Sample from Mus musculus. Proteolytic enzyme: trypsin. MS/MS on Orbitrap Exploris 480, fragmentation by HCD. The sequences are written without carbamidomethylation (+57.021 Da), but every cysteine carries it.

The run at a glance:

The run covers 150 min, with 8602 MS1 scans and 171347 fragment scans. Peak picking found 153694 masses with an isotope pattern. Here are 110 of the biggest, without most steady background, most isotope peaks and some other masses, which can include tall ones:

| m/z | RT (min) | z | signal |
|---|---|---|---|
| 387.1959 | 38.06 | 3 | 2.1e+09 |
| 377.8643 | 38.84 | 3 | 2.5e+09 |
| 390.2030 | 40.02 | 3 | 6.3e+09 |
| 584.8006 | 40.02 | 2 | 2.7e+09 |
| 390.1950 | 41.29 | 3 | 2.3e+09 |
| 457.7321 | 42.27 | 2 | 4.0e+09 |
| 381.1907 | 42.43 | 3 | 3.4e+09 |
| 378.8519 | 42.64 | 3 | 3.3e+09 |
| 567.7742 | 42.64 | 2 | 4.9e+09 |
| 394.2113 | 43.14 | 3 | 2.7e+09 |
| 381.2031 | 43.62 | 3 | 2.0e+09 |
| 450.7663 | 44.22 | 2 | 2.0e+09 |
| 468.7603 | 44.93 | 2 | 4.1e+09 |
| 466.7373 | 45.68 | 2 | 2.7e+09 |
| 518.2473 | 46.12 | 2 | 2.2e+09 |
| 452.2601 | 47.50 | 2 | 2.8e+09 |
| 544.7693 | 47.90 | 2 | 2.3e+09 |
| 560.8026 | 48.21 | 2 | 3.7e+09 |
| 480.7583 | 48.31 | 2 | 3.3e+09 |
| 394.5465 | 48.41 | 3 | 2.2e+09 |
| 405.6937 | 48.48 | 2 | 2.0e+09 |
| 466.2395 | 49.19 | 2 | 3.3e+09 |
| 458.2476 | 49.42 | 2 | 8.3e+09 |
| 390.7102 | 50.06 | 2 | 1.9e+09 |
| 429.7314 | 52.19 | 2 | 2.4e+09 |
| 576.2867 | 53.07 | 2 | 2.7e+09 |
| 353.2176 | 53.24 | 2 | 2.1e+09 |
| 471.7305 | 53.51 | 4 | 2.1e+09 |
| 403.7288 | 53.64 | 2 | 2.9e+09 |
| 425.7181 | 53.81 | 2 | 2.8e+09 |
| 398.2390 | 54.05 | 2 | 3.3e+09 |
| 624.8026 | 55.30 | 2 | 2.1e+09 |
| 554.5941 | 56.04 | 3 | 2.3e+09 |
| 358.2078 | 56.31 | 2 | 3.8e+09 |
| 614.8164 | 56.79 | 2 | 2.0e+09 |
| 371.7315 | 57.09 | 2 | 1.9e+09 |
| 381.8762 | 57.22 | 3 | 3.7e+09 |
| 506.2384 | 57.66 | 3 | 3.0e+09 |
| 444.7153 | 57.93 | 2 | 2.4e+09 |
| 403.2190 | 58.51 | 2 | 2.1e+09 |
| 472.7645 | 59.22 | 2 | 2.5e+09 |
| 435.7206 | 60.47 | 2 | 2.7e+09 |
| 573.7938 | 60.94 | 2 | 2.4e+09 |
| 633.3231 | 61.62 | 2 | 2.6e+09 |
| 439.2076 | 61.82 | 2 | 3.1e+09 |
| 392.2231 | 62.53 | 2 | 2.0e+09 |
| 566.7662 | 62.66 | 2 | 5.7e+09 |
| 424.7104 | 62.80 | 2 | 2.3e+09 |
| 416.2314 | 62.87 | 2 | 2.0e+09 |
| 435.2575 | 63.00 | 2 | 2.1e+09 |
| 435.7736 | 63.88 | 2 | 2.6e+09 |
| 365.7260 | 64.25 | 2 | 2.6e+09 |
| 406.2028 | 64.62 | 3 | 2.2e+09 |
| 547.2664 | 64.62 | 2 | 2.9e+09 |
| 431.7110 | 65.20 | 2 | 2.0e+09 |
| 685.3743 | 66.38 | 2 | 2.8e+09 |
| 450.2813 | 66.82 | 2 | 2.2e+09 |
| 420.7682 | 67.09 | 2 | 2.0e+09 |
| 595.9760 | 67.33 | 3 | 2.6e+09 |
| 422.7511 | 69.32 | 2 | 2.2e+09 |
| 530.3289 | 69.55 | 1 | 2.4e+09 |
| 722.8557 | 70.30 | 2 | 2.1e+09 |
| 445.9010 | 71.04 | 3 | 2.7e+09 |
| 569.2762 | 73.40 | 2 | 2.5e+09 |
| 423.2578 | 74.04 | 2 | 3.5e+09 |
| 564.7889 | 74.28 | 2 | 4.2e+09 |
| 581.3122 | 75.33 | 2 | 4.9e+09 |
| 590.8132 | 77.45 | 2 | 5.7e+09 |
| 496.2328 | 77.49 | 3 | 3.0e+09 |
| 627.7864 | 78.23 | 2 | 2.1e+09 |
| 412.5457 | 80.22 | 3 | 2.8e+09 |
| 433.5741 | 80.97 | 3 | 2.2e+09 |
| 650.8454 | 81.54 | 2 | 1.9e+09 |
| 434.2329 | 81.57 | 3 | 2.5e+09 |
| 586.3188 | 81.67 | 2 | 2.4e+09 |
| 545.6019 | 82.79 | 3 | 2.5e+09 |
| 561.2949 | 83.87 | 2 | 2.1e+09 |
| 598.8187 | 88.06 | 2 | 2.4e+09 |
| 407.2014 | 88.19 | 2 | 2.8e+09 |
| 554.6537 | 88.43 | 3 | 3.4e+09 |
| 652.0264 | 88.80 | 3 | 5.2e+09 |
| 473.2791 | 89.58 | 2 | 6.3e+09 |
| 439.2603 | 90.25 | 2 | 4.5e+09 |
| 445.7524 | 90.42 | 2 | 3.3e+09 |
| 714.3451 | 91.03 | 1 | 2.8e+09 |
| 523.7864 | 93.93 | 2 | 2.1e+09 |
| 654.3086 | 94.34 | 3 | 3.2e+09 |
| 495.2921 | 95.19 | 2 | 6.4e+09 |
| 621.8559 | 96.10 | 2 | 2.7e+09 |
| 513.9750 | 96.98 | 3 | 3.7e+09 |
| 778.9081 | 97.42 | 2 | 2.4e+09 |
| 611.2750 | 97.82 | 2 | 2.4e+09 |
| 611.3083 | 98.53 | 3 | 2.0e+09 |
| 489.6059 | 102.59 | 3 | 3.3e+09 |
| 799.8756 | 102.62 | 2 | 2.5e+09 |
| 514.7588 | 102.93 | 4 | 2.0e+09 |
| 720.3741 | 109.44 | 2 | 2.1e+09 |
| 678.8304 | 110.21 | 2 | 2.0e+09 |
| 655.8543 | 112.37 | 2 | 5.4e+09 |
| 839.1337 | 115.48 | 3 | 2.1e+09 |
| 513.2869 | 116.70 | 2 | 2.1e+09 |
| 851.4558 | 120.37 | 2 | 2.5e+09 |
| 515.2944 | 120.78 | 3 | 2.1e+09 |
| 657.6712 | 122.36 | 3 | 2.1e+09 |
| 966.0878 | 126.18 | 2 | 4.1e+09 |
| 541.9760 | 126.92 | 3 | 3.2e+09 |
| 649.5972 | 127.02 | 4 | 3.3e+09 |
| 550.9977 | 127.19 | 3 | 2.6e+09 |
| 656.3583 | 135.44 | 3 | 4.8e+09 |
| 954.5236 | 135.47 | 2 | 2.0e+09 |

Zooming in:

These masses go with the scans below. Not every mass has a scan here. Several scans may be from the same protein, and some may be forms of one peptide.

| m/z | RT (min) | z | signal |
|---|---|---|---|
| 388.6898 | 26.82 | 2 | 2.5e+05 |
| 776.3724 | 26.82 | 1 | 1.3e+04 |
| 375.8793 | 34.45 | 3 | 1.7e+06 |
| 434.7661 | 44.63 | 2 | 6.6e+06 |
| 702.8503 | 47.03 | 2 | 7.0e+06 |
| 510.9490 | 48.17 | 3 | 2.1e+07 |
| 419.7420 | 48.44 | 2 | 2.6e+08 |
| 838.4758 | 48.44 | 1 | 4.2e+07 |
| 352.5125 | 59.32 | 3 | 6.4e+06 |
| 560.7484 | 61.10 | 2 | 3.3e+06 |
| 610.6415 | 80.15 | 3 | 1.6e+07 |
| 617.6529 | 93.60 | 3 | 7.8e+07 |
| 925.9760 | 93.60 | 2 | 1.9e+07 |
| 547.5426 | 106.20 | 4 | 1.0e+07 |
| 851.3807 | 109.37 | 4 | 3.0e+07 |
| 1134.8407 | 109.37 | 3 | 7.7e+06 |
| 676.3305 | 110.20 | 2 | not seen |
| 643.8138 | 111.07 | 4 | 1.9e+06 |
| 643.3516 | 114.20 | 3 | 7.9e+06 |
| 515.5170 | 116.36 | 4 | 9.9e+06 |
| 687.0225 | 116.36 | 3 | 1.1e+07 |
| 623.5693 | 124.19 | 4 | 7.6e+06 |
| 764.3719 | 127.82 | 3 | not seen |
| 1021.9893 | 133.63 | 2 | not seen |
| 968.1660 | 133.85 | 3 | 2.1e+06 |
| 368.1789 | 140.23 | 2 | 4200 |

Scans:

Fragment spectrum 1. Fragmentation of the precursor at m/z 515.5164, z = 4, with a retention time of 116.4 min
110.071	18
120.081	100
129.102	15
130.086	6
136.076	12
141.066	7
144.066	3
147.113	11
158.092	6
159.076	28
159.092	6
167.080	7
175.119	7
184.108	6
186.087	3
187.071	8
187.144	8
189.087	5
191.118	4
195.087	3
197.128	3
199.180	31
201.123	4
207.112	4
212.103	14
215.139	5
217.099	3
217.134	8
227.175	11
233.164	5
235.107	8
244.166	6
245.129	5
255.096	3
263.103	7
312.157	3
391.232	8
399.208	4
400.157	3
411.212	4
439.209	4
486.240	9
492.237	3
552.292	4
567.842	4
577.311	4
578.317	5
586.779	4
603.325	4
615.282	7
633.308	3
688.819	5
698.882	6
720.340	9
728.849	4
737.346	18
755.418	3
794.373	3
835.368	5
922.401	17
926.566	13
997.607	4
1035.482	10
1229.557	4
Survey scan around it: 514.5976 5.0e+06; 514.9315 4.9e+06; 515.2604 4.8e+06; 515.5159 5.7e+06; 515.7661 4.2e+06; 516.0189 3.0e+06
Candidate: DAFDTLFDHAPDKLNLVK, 0.90
Protein: Beta-parvin (Parvb, Q9ES46)
Ions assigned:
110.071: imm(H)
120.081: imm(F)
129.102: y1-H2O
130.086: y1-NH3
147.113: y1
159.076: a2
187.071: b2
567.842: y10 2+
698.882: y12 2+
737.346: b13 2+
755.418: y13 2+
926.566: y8
997.607: y9
Probable second peptide in the scan: LIFPNPFGHLSDSFSHSR (4+), giving y1 175.119, b2 227.175, y3 399.208, y4 486.240, y5 633.308, y6 720.340, y7 835.368, y8 922.401, y9 1035.482, y11 1229.557

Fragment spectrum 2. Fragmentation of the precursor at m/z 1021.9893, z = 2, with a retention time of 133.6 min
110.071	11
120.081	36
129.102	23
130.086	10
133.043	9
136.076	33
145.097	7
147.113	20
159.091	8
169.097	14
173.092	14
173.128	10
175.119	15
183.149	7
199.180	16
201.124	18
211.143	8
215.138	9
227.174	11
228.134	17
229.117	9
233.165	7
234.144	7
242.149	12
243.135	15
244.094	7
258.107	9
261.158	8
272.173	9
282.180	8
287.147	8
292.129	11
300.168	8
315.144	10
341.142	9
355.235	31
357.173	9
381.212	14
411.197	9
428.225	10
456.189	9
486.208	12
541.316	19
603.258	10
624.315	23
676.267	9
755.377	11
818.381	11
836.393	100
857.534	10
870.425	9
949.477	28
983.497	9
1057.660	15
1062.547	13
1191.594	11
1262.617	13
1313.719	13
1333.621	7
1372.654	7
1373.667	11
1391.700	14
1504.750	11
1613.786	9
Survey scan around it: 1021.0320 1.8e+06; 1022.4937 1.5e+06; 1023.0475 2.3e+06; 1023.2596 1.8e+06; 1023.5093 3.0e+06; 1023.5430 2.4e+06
Candidate: TAADAPAIMNWDLFFTMK, 0.60
Protein: Prolyl endopeptidase-like (Prepl, Q8C167), if the peptide is right
Ions assigned:
120.081: imm(F)
129.102: y1-H2O
130.086: y1-NH3
145.097: a2
147.113: y1
159.091: imm(W)
173.092: b2
341.142: b4-H2O
1613.786: y13

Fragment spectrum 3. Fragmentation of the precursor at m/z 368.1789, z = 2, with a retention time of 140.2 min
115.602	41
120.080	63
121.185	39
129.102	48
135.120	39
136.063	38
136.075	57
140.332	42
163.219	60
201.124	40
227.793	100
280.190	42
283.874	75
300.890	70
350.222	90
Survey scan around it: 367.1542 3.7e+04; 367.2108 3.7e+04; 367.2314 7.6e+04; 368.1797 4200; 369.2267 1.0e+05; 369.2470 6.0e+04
Candidate: LSEGDSK, 0.60
Protein: Nuclear receptor coactivator 1 (Ncoa1, P70365), if the peptide is right
Ions assigned:
129.102: y1-H2O
201.124: b2

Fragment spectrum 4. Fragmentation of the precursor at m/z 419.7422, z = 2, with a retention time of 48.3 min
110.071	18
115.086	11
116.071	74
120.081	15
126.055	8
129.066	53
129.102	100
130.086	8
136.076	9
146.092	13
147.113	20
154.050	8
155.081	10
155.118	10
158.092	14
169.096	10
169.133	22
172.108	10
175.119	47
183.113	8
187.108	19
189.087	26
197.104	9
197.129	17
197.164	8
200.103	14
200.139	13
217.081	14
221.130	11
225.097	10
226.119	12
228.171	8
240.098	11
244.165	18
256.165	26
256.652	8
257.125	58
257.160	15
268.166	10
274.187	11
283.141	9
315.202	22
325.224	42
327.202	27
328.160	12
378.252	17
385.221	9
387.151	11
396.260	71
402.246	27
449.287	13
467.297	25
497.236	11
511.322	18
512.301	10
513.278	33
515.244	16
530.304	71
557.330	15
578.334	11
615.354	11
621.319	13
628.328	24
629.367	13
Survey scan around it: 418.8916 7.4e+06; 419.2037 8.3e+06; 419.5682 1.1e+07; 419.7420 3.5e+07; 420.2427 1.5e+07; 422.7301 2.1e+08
Candidate: GAQAPVKAP, 0.99
Protein: Large ribosomal subunit protein eL29 (Rpl29, P47915)
Ions assigned:
116.071: y1
129.066: b2
169.096: y2-H2O
187.108: y2
240.098: b3-NH3
256.165: y5 2+
257.125: b3
268.166: int(APV)
315.202: y3
325.224: int(PVK)
328.160: b4
396.260: y4-H2O
511.322: y5
Probable second peptide in the scan: KQEELVQQVR (3+), giving y1 175.119, b2 257.160, y2 274.187, y3 402.246, b4 515.244, y4 530.304, b5 628.328

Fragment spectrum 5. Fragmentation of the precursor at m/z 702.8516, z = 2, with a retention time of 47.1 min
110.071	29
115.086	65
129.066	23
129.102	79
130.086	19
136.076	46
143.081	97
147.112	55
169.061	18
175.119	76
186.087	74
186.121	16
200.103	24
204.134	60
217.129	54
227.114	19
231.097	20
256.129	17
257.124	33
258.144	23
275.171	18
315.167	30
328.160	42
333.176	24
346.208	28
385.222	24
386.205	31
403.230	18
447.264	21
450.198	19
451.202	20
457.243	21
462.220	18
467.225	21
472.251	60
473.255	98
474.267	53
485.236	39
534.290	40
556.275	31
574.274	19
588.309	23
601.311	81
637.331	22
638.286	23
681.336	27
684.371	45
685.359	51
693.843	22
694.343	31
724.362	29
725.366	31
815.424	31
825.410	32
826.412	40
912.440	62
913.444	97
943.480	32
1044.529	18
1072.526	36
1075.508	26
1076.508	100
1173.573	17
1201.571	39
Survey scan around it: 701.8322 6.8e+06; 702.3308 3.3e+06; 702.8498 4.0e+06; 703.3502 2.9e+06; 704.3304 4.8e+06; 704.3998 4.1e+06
Candidate: TREVTDLQEEGK, 0.99
Protein: Beta-parvin (Parvb, Q9ES46)
Ions assigned:
129.102: y1-H2O
130.086: y1-NH3
147.112: y1
204.134: y2
315.167: y3-H2O
333.176: y3
462.220: y4
472.251: b8 2+
574.274: y10 2+
685.359: y6-H2O
693.843: precursor-H2O 2+
694.343: precursor-NH3 2+
815.424: b7
943.480: b8
1044.529: a9
1072.526: b9
1173.573: a10
1201.571: b10

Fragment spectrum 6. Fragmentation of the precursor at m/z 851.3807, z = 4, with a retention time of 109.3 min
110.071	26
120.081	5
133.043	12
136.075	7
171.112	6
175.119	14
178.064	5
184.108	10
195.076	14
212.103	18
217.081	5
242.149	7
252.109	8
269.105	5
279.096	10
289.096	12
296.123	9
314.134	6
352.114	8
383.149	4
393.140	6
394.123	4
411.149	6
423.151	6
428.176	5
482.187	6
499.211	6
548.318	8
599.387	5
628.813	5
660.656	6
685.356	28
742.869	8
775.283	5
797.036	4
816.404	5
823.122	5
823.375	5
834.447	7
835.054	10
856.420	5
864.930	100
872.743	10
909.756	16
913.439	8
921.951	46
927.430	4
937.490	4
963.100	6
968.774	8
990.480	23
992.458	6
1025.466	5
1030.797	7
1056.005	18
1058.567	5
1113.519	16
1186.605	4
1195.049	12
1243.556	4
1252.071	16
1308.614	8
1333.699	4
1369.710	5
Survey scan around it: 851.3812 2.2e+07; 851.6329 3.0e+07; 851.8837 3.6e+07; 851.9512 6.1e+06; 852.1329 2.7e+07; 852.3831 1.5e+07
Candidate: NPTDACQLNYDMHNPFDICAASYRPIYR, 0.99
Protein: Coatomer subunit alpha (Copa, Q8CIE6)
Ions assigned:
110.071: imm(H)
120.081: imm(F)
133.043: imm(C(cam))
136.075: imm(Y)
175.119: y1
184.108: a2
195.076: b2-NH3
212.103: b2
217.081: int(TD)
242.149: int(QL)
252.109: int(HN)
269.105: int(MH)
279.096: int(YD)
289.096: int(CQ)
296.123: b3-NH3
314.134: int(PTD)
383.149: int(MHN)
393.140: int(NYD)
411.149: b4-NH3
428.176: b4
482.187: b5-NH3
499.211: b5
548.318: y4
628.813: y10 2+
660.656: y16 3+
685.356: y11 2+
742.869: y12 2+
797.036: y19 3+
816.404: y13 2+
835.054: y20 3+
856.420: y14-NH3 2+
864.930: y14 2+
872.743: y21 3+
913.439: y15-NH3 2+
921.951: y15 2+
937.490: y7-NH3
968.774: y23 3+
990.480: y16 2+
992.458: y24 3+
1030.797: y25 3+
1056.005: y17 2+
1113.519: y18 2+
1195.049: y19 2+
1243.556: y20-NH3 2+
1252.071: y20 2+
1308.614: y21 2+
1369.710: y11

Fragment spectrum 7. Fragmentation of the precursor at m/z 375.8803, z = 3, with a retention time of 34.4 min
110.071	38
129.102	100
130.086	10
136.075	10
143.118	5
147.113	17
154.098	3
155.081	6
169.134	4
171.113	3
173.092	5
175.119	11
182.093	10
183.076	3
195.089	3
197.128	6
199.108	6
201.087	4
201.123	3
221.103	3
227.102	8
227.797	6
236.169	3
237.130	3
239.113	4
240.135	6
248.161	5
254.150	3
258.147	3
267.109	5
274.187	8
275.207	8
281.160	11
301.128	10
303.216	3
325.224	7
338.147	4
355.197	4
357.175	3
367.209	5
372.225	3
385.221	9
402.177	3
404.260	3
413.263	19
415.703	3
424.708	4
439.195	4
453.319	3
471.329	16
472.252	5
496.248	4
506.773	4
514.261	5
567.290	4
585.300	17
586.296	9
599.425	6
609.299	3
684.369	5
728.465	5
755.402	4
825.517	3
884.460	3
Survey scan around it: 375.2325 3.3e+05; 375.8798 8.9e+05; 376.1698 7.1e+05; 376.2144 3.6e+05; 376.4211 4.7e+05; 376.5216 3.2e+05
Candidate: LKEAVAEHTK, 0.99
Protein: Prolyl endopeptidase-like (Prepl, Q8C167)
Ions assigned:
110.071: imm(H)
129.102: y1-H2O
130.086: y1-NH3
147.113: y1
248.161: y2
338.147: int(AEH)
367.209: y3-H2O
385.221: y3
439.195: int(AEHT)
496.248: y4-H2O
506.773: y9 2+
514.261: y4
567.290: y5-H2O
585.300: y5
684.369: y6
755.402: y7
884.460: y8
Probable second peptide in the scan: QAVPEKPVKK (3+), giving y2 275.207, y4 471.329, y5 599.425, y6 728.465, y7 825.517

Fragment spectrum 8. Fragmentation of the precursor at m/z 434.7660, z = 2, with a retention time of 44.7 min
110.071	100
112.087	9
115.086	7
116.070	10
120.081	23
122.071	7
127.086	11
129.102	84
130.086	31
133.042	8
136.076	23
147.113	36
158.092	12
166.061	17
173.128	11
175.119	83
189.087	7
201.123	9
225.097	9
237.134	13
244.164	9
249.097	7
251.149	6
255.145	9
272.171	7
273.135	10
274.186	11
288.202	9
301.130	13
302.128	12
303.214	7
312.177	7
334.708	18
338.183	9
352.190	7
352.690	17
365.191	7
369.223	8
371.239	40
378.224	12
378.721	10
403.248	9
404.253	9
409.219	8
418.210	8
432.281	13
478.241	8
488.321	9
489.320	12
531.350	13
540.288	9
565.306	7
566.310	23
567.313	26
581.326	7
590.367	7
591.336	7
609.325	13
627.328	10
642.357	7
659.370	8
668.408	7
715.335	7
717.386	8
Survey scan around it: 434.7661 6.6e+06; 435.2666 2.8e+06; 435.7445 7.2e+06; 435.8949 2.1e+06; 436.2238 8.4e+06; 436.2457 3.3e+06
Candidate: LSHVTALK, 0.99
Protein: Glycerophosphocholine phosphodiesterase GPCPD1 (Gpcpd1, Q8C0L9)
Ions assigned:
110.071: imm(H)
129.102: y1-H2O
130.086: y1-NH3
147.113: y1
173.128: a2
201.123: b2
334.708: y6 2+
338.183: b3
369.223: y7-H2O 2+
378.224: y7 2+
409.219: int(HVTA)
432.281: y4
531.350: y5
668.408: y6

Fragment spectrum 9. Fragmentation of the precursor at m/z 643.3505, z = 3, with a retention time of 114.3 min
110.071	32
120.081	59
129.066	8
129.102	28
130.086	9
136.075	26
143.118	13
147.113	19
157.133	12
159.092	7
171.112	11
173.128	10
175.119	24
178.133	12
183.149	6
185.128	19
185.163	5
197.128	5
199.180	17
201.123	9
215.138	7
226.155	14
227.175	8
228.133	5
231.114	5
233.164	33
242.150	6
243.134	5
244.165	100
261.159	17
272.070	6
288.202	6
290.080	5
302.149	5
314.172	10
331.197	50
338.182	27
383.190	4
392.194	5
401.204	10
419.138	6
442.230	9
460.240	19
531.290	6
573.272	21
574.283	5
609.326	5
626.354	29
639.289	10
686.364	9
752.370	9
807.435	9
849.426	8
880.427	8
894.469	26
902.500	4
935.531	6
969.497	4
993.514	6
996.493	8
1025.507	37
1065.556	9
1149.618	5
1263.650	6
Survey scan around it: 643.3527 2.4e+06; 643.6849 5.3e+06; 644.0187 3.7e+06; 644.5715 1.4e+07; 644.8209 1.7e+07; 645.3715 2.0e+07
Candidate: ILTSLHNGVIQLWDYR, 0.98
Protein: Coatomer subunit alpha (Copa, Q8CIE6)
Ions assigned:
110.071: imm(H)
136.075: imm(Y)
159.092: imm(W)
175.119: y1
199.180: a2
227.175: b2
338.182: y2
639.289: y4
752.370: y5
880.427: y6
935.531: b9
993.514: y7
1263.650: y10

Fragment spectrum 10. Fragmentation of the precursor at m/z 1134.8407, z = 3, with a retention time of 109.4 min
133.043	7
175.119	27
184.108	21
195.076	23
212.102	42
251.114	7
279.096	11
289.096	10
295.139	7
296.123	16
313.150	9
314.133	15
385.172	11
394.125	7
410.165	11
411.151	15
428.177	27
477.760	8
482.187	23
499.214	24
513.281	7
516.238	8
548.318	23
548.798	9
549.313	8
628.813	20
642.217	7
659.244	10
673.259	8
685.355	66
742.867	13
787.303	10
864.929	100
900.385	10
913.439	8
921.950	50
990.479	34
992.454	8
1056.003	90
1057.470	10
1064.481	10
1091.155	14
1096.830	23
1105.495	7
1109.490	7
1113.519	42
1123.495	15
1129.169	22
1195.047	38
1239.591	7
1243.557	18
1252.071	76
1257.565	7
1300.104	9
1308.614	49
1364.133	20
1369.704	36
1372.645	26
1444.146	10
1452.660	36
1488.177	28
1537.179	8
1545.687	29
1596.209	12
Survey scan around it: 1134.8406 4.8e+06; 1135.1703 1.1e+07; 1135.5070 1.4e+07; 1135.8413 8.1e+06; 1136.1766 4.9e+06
The same neutral mass as scan 6, at another charge and at about the same time. Recurring here: that scan's y14 2+, y15 2+, y16 2+, y17 2+, y18 2+, y19 2+, y20 2+ and y21 2+.
Candidate: NPTDACQLNYDMHNPFDICAASYRPIYR, 0.99
Protein: Coatomer subunit alpha (Copa, Q8CIE6)
Ions assigned:
133.043: imm(C(cam))
175.119: y1
184.108: a2
195.076: b2-NH3
212.102: b2
279.096: int(YD)
289.096: int(CQ)
295.139: b3-H2O
296.123: b3-NH3
313.150: b3
314.133: int(PTD)
385.172: int(PTDA)
410.165: b4-H2O
411.151: b4-NH3
428.177: b4
477.760: y7 2+
482.187: b5-NH3
499.214: b5
513.281: y8 2+
548.318: y4
548.798: y9 2+
628.813: y10 2+
642.217: b6-NH3
659.244: b6
673.259: int(PTDACQ)
685.355: y11 2+
742.867: y12 2+
787.303: b7
864.929: y14 2+
900.385: b8
913.439: y15-NH3 2+
921.950: y15 2+
990.479: y16 2+
1056.003: y17 2+
1064.481: y26 3+
1096.830: y27 3+
1113.519: y18 2+
1129.169: precursor-NH3 3+
1195.047: y19 2+
1239.591: y10-NH3
1243.557: y20-NH3 2+
1252.071: y20 2+
1300.104: y21-NH3 2+
1308.614: y21 2+
1364.133: y22-NH3 2+
1369.704: y11
1372.645: y22 2+
1444.146: y23-NH3 2+
1452.660: y23 2+
1488.177: y24 2+
1537.179: y25-NH3 2+
1545.687: y25 2+
1596.209: y26 2+

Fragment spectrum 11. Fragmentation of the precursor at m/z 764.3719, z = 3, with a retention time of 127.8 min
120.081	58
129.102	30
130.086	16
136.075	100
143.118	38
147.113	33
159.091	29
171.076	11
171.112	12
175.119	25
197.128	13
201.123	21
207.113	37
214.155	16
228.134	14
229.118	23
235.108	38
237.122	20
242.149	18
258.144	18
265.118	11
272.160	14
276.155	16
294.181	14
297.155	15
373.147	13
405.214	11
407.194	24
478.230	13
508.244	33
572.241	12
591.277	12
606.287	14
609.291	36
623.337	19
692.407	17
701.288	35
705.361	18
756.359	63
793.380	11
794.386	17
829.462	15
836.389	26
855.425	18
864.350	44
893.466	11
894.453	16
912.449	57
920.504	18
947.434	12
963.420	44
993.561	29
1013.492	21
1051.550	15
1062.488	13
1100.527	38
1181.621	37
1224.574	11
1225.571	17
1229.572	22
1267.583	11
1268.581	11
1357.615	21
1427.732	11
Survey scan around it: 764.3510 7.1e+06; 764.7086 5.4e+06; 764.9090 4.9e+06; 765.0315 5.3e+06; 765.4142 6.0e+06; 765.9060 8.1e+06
Candidate: TYNLGTGTGYSVLQMVQAMEK, 0.90
Protein: UDP-glucose 4-epimerase (Gale, Q8R059)
Ions assigned:
129.102: y1-H2O
130.086: y1-NH3
136.075: imm(Y)
147.113: y1
237.122: a2
258.144: y2-H2O
265.118: b2
272.160: int(LGT)
276.155: y2
407.194: y3
478.230: y4
606.287: y5
705.361: y6
836.389: y7
947.434: y8-NH3
Probable second peptide in the scan: WGEAGAEYVVESTGVFTTMEK (3+), giving b3 373.147, y4 508.244, b6 572.241, y5 609.291, b7 701.288, y6 756.359, y7 855.425, b8 864.350, y8 912.449, b9 963.420, y9 1013.492, b10 1062.488, y10 1100.527, y11 1229.572

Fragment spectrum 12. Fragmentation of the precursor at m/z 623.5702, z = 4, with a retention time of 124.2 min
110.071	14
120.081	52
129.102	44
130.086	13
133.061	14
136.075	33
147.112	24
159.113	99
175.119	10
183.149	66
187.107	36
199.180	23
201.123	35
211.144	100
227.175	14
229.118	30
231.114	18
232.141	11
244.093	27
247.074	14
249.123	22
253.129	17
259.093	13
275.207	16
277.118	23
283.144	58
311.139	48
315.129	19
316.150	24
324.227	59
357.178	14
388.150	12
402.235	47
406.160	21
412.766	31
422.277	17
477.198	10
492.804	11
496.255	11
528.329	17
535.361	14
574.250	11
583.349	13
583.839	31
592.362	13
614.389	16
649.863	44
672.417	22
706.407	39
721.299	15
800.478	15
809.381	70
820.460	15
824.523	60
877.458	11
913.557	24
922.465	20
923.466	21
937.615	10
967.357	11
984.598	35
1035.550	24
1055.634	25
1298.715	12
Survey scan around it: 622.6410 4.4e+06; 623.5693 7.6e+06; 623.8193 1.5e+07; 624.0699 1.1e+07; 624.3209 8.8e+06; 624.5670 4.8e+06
Candidate: SVEFEEMDILDQAALQHLFKK, 0.99
Protein: UDP-glucose 4-epimerase (Gale, Q8R059)
Ions assigned:
110.071: imm(H)
120.081: imm(F)
129.102: y1-H2O
130.086: y1-NH3
147.112: y1
159.113: a2
187.107: b2
275.207: y2
315.129: int(DQA)
316.150: b3
357.178: int(LDQ)
388.150: int(EFE-H2O)
406.160: int(EFE)
422.277: y3
492.804: y8 2+
528.329: y9 2+
535.361: y4
574.250: b5-H2O
583.839: y10-NH3 2+
649.863: y11 2+
672.417: y5
706.407: y12 2+
721.299: b6
800.478: y6
820.460: y14 2+
877.458: y15-NH3 2+
913.557: y7
967.357: b8
984.598: y8
1055.634: y9
1298.715: y11

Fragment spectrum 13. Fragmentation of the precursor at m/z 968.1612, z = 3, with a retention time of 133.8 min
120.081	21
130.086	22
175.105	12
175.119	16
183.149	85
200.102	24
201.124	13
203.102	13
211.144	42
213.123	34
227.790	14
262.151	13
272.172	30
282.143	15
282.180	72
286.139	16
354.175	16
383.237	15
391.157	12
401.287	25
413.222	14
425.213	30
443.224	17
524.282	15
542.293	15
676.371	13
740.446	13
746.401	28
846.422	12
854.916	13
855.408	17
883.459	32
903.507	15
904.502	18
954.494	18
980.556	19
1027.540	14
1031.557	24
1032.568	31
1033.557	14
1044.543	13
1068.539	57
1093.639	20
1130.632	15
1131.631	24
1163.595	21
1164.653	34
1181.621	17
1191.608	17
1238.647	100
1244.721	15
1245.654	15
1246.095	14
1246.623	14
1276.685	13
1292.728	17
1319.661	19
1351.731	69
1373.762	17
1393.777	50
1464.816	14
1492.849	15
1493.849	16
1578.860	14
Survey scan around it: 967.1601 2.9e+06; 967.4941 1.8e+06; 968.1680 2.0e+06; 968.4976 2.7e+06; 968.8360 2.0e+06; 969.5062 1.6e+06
Candidate: TTPIAMSFAQFENILGINAHTEDLLR, 0.99
Protein: Glycerophosphocholine phosphodiesterase GPCPD1 (Gpcpd1, Q8C0L9)
Ions assigned:
120.081: imm(F)
175.105: a2
175.119: y1
203.102: b2
282.143: b3-H2O
282.180: int(PIA)
401.287: y3
413.222: int(PIAM)
676.371: y12 2+
746.401: y6
883.459: y7
954.494: y8
1027.540: y18 2+
1068.539: y9
1181.621: y10
1238.647: y11
1351.731: y12
1464.816: y13
1578.860: y14
Probable second peptide in the scan: VADLYELVQYAGNIIPR (2+), giving y2 272.172, b3 286.139, y8 903.507, y9 1031.557, y10 1130.632

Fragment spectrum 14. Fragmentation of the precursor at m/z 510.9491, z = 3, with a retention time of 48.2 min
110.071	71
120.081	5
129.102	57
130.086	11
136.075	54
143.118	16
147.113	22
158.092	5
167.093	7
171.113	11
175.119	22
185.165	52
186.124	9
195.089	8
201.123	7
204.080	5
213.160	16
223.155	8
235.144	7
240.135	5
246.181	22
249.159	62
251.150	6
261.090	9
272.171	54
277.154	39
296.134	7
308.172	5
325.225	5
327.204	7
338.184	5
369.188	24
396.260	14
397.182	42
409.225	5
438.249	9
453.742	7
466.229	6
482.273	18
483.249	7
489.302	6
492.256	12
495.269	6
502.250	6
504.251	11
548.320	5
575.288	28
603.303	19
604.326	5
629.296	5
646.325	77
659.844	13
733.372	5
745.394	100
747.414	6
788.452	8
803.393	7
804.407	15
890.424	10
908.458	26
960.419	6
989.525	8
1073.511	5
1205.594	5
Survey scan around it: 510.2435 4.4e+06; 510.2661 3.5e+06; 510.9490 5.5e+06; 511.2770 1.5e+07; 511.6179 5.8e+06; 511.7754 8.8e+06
Candidate: LVISEGKAEDKDVK, 0.99
Protein: Outer kinetochore KNL1 complex subunit ZWINT (Zwint, Q9CQU5)
Ions assigned:
129.102: y1-H2O
130.086: y1-NH3
147.113: y1
185.165: a2
213.160: b2
246.181: y2
489.302: y4
495.269: y9 2+
603.303: y11 2+
604.326: y5
659.844: y12 2+
733.372: y6
804.407: y7
989.525: y9
1205.594: y11
Probable second peptide in the scan: IYVAANSGAR (2+), giving y1 175.119, b2 277.154, y5 504.251, y6 575.288, y7 646.325, y8 745.394, y9 908.458

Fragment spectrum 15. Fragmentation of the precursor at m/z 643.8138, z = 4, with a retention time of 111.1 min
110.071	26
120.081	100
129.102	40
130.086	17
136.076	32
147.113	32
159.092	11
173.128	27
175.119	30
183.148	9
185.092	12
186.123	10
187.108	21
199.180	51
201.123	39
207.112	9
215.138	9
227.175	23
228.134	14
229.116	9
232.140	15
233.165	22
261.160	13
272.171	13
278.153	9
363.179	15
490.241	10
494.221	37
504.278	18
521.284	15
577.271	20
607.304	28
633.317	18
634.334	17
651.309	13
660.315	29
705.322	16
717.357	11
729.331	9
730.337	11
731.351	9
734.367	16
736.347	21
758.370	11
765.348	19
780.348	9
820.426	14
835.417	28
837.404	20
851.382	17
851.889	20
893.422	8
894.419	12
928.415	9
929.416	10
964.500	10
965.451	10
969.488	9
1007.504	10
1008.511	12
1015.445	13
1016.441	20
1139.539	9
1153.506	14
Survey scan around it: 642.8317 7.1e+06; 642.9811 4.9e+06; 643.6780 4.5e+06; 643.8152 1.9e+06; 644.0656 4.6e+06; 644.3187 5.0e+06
Candidate: EGLLHSSHISEELTTTTEIMMGR, 0.90
Protein: Beta-parvin (Parvb, Q9ES46)
Ions assigned:
110.071: imm(H)
175.119: y1
232.140: y2
363.179: y3
494.221: y4
607.304: y5
651.309: b12-H2O 2+
660.315: b12 2+
736.347: y6
758.370: y20 3+
837.404: y7
Probable second peptide in the scan: KLFIGGLSFETTEESLR (3+), giving y4 504.278, y5 633.317, y6 734.367, y7 835.417

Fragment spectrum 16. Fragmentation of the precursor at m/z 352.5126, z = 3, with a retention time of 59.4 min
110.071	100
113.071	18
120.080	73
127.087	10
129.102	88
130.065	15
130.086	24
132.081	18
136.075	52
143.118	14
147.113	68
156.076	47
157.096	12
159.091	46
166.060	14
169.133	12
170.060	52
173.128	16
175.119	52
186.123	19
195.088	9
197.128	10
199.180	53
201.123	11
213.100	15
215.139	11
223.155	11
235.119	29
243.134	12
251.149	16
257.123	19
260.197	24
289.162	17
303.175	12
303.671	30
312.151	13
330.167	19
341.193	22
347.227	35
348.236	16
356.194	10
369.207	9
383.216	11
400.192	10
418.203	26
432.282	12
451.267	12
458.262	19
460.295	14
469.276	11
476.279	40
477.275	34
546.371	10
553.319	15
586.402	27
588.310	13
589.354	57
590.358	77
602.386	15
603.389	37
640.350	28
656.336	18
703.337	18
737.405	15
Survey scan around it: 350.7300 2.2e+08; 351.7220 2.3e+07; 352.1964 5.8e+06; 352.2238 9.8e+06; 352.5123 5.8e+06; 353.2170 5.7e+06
Candidate: LTSDYDTLK, 0.75
Ions assigned:
129.102: y1-H2O
130.086: y1-NH3
136.075: imm(Y)
147.113: y1
197.128: b2-H2O
215.139: b2
260.197: y2
458.262: y4-H2O
476.279: y4
Probable second peptide in the scan: MGMPSGLAHR (3+), giving y1 175.119, y3 383.216, y5 553.319, y6 640.350, y7 737.405

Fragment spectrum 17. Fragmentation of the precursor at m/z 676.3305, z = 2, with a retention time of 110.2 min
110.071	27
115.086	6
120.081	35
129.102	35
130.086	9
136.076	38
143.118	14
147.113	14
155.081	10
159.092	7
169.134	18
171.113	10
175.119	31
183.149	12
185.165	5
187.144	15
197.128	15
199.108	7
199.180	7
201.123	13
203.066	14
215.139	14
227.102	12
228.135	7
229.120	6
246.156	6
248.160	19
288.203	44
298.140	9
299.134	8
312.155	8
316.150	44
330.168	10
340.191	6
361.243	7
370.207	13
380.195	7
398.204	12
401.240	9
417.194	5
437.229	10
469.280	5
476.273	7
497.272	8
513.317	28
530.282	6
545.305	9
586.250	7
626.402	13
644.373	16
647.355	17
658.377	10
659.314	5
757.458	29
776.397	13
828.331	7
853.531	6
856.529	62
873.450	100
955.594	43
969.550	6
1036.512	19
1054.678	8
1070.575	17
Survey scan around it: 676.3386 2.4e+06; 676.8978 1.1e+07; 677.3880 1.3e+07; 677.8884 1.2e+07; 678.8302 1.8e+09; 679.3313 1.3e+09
Candidate: SDIYPELMDLR, 0.99
Protein: Glycerophosphocholine phosphodiesterase GPCPD1 (Gpcpd1, Q8C0L9)
Ions assigned:
136.076: imm(Y)
175.119: y1
203.066: b2
288.203: y2
298.140: b3-H2O
316.150: b3
437.229: y7 2+
586.250: int(PELMD)
647.355: y5
776.397: y6
873.450: y7
1036.512: y8
Probable second peptide in the scan: SGGPVVVLVQLER (2+), giving b4 299.134, b5 398.204, b6 497.272, y4 545.305, y5 644.373, y6 757.458, y7 856.529, y8 955.594

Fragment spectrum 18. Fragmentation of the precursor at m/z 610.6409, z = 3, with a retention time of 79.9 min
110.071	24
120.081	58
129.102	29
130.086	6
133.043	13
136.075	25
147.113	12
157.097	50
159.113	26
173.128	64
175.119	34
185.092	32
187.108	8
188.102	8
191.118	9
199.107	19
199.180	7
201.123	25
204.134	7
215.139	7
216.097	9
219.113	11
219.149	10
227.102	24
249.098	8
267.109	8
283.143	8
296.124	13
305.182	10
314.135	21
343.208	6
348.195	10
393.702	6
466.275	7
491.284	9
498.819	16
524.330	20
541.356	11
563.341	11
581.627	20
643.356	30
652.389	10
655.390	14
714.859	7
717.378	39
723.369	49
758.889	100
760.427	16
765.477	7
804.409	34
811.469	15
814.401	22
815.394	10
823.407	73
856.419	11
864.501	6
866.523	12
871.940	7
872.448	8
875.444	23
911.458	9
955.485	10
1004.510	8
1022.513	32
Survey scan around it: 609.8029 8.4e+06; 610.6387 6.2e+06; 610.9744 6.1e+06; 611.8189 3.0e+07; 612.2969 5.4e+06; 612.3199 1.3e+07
Candidate: SPEACCELTLQPLRR, 0.90
Protein: Uroporphyrinogen decarboxylase (Urod, P70697)
Ions assigned:
133.043: imm(C(cam))
157.097: a2
175.119: y1
185.092: b2
199.107: int(PE-CO)
215.139: int(LT)
227.102: int(PE)
296.124: b3-H2O
314.135: b3
498.819: y8 2+
524.330: y4-NH3
541.356: y4
563.341: y9 2+
581.627: y14 3+
643.356: y10 2+
652.389: y5-NH3
714.859: y11-NH3 2+
723.369: y11 2+
758.889: y12 2+
765.477: y6-NH3
814.401: y13-H2O 2+
823.407: y13 2+
866.523: y7-NH3
871.940: y14 2+
872.448: y14 2+ M+1

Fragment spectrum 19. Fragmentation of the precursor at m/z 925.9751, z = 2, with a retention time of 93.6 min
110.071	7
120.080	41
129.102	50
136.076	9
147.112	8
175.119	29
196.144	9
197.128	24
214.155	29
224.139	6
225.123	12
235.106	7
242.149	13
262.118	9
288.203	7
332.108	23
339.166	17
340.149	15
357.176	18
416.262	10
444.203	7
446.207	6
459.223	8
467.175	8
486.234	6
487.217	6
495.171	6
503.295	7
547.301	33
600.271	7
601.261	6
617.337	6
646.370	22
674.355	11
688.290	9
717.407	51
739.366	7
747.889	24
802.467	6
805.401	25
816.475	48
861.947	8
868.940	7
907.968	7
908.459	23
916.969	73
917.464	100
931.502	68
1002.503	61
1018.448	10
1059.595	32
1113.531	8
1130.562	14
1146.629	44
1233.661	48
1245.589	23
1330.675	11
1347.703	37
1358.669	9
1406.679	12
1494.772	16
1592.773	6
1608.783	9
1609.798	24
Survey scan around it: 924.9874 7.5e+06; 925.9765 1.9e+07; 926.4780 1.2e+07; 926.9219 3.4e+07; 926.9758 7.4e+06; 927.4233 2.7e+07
Candidate: QLDFNSSKDVAVMQLR, 0.99
Protein: Coatomer subunit alpha (Copa, Q8CIE6)
Ions assigned:
120.080: imm(F)
175.119: y1
214.155: a2
224.139: b2-H2O
225.123: b2-NH3
242.149: b2
262.118: int(FN)
288.203: y2
339.166: b3-H2O
340.149: b3-NH3
357.176: b3
416.262: y3
486.234: b4-H2O
487.217: b4-NH3
547.301: y4
600.271: b5-H2O
601.261: b5-NH3
617.337: y11 2+
646.370: y5
674.355: y12 2+
688.290: b6-NH3
717.407: y6
747.889: y13 2+
805.401: y14 2+
816.475: y7
861.947: y15 2+
916.969: precursor-H2O 2+
917.464: precursor-NH3 2+
931.502: y8
1018.448: b9-NH3
1059.595: y9
1146.629: y10
1233.661: y11
1330.675: y12-NH3
1347.703: y12
1494.772: y13
1592.773: y14-NH3
1609.798: y14

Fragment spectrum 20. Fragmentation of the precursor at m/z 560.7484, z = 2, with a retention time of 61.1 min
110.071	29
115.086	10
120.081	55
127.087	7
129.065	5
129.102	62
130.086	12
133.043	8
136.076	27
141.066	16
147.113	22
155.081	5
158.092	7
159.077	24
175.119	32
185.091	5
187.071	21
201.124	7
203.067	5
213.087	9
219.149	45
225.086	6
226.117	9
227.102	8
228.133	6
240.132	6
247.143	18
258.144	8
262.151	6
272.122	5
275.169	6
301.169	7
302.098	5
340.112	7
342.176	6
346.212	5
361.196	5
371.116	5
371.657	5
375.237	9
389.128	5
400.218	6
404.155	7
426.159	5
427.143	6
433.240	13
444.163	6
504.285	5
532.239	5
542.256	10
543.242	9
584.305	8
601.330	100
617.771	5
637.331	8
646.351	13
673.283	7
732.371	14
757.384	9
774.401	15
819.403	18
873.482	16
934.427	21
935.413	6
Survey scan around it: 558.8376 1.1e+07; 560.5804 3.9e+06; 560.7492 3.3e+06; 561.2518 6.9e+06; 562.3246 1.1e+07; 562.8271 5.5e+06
Candidate: GEDSMPESLR, 0.99
Protein: UDP-glucose 4-epimerase (Gale, Q8R059)
Ions assigned:
158.092: y1-NH3
159.077: a2
175.119: y1
187.071: b2
301.169: y5 2+
302.098: b3
371.116: b4-H2O
375.237: y3
389.128: b4
532.239: y9 2+
584.305: y5-NH3
601.330: y5
732.371: y6
819.403: y7
934.427: y8
Probable second peptide in the scan: FVVQNVSAQK (2+), giving y1 147.113, b2 247.143, y2 275.169, b3 346.212, y4 433.240, y6 646.351, y8 873.482

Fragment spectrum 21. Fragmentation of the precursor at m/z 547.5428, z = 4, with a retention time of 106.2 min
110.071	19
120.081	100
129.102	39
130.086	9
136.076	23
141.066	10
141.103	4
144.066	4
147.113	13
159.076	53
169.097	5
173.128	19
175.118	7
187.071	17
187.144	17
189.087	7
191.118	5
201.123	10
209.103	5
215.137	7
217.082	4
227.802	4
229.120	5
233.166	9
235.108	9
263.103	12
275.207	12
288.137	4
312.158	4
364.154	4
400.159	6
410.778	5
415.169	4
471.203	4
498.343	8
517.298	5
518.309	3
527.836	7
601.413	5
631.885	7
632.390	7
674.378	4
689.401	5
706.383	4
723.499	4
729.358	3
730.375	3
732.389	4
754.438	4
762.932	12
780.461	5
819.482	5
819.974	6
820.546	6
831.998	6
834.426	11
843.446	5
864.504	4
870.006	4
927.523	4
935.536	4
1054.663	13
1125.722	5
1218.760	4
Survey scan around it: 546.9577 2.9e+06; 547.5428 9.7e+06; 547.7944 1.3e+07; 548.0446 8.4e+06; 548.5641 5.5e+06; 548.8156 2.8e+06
Compared with scan 1, this peptide measures about 128.11 Da heavier. Recurring here: scan 1's b2 and y1. Moved by the same mass, divided by the ion's charge: scan 1's y8 to 1054.663 (y9 here), y10 2+ to 631.885 (y11 2+ here), y12 2+ to 762.932 (y13 2+ here), y13 2+ to 819.482 (y14 2+ here).
Candidate: DAFDTLFDHAPDKLNLVKK, 0.99
Protein: Beta-parvin (Parvb, Q9ES46)
Ions assigned:
110.071: imm(H)
120.081: imm(F)
129.102: y1-H2O
130.086: y1-NH3
141.103: int(AP-CO)
147.113: y1
159.076: a2
169.097: int(AP)
187.071: b2
187.144: int(TL-CO)
189.087: int(DT-CO)
209.103: int(HA)
215.137: int(TL)
217.082: int(DT)
235.108: int(FD-CO)
263.103: int(FD)
275.207: y2
364.154: int(FDT)
471.203: int(FDHA)
527.836: y9 2+
601.413: y5
631.885: y11 2+
632.390: y11 2+ M+1
689.401: y12 2+
762.932: y13 2+
819.482: y14 2+
870.006: y15 2+
927.523: y16 2+
1054.663: y9

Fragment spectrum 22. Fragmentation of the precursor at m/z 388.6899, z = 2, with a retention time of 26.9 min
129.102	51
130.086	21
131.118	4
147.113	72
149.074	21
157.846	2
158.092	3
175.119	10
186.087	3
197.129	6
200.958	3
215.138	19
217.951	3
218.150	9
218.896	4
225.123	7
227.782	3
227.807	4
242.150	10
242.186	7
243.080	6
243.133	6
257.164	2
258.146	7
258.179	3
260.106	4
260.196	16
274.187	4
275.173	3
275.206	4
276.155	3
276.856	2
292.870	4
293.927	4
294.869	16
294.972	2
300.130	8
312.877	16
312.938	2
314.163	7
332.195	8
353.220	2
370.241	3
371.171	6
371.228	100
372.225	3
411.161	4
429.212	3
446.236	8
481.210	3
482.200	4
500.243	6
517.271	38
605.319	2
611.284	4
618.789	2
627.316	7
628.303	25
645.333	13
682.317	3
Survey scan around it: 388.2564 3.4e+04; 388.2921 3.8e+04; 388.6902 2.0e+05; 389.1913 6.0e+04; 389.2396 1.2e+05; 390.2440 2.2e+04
Candidate: MQANNAK, 0.99
Protein: Large ribosomal subunit protein eL29 (Rpl29, P47915)
Ions assigned:
129.102: y1-H2O
130.086: y1-NH3
147.113: y1
218.150: y2
243.080: b2-NH3
260.106: b2
300.130: int(ANN)
332.195: y3
371.171: int(ANNA)
429.212: y4-NH3
446.236: y4
500.243: y5-NH3
517.271: y5
628.303: y6-NH3
645.333: y6

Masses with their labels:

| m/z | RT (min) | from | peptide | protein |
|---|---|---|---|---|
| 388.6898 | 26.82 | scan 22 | MQANNAK | Rpl29 |
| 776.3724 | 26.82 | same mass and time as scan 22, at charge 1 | MQANNAK | Rpl29 |
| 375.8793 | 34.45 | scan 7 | LKEAVAEHTK | Prepl |
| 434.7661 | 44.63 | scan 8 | LSHVTALK | Gpcpd1 |
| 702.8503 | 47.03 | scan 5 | TREVTDLQEEGK | Parvb |
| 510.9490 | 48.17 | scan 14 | LVISEGKAEDKDVK | Zwint |
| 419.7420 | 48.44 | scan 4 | GAQAPVKAP | Rpl29 |
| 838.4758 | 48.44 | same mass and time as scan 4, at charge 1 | GAQAPVKAP | Rpl29 |
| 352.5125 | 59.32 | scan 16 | LTSDYDTLK (uncertain) | - |
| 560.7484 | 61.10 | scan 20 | GEDSMPESLR | Gale |
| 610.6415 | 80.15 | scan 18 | SPEACCELTLQPLRR | Urod |
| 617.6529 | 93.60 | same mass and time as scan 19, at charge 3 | QLDFNSSKDVAVMQLR | Copa |
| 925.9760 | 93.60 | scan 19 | QLDFNSSKDVAVMQLR | Copa |
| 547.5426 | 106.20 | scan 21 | DAFDTLFDHAPDKLNLVKK | Parvb |
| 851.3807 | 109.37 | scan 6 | NPTDACQLNYDMHNPFDICAASYRPIYR | Copa |
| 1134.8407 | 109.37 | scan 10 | NPTDACQLNYDMHNPFDICAASYRPIYR | Copa |
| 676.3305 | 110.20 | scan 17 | SDIYPELMDLR | Gpcpd1 |
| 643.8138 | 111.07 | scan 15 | EGLLHSSHISEELTTTTEIMMGR | Parvb |
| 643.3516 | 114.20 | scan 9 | ILTSLHNGVIQLWDYR | Copa |
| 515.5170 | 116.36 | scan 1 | DAFDTLFDHAPDKLNLVK | Parvb |
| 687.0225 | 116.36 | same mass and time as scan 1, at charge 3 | DAFDTLFDHAPDKLNLVK | Parvb |
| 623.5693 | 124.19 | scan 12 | SVEFEEMDILDQAALQHLFKK | Gale |
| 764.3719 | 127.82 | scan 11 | TYNLGTGTGYSVLQMVQAMEK | Gale |
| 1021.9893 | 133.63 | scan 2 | TAADAPAIMNWDLFFTMK (uncertain) | Prepl, if the peptide is right |
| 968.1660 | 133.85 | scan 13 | TTPIAMSFAQFENILGINAHTEDLLR | Gpcpd1 |
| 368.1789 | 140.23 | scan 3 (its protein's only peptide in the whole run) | LSEGDSK (uncertain) | Ncoa1, if the peptide is right (rests on one peptide) |

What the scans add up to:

- Scans 1, 5, 15 and 21: 4 peptides of Beta-parvin (Parvb, Q9ES46). These scans cover residues 36-47, 215-237 and 241-259 of its 365 residues.
- Scans 4 and 22: 2 peptides of Large ribosomal subunit protein eL29 (Rpl29, P47915). These scans cover residues 57-63 and 152-160 of its 160 residues.
- Scans 6, 9, 10 and 19: 3 peptides of Coatomer subunit alpha (Copa, Q8CIE6). These scans cover residues 24-39, 343-358 and 1151-1178 of its 1224 residues.
- Scans 8, 13 and 17: 3 peptides of Glycerophosphocholine phosphodiesterase GPCPD1 (Gpcpd1, Q8C0L9). These scans cover residues 413-420, 532-542 and 545-570 of its 675 residues.
- Scans 11, 12 and 20: 3 peptides of UDP-glucose 4-epimerase (Gale, Q8R059). These scans cover residues 40-49, 58-78 and 265-285 of its 347 residues.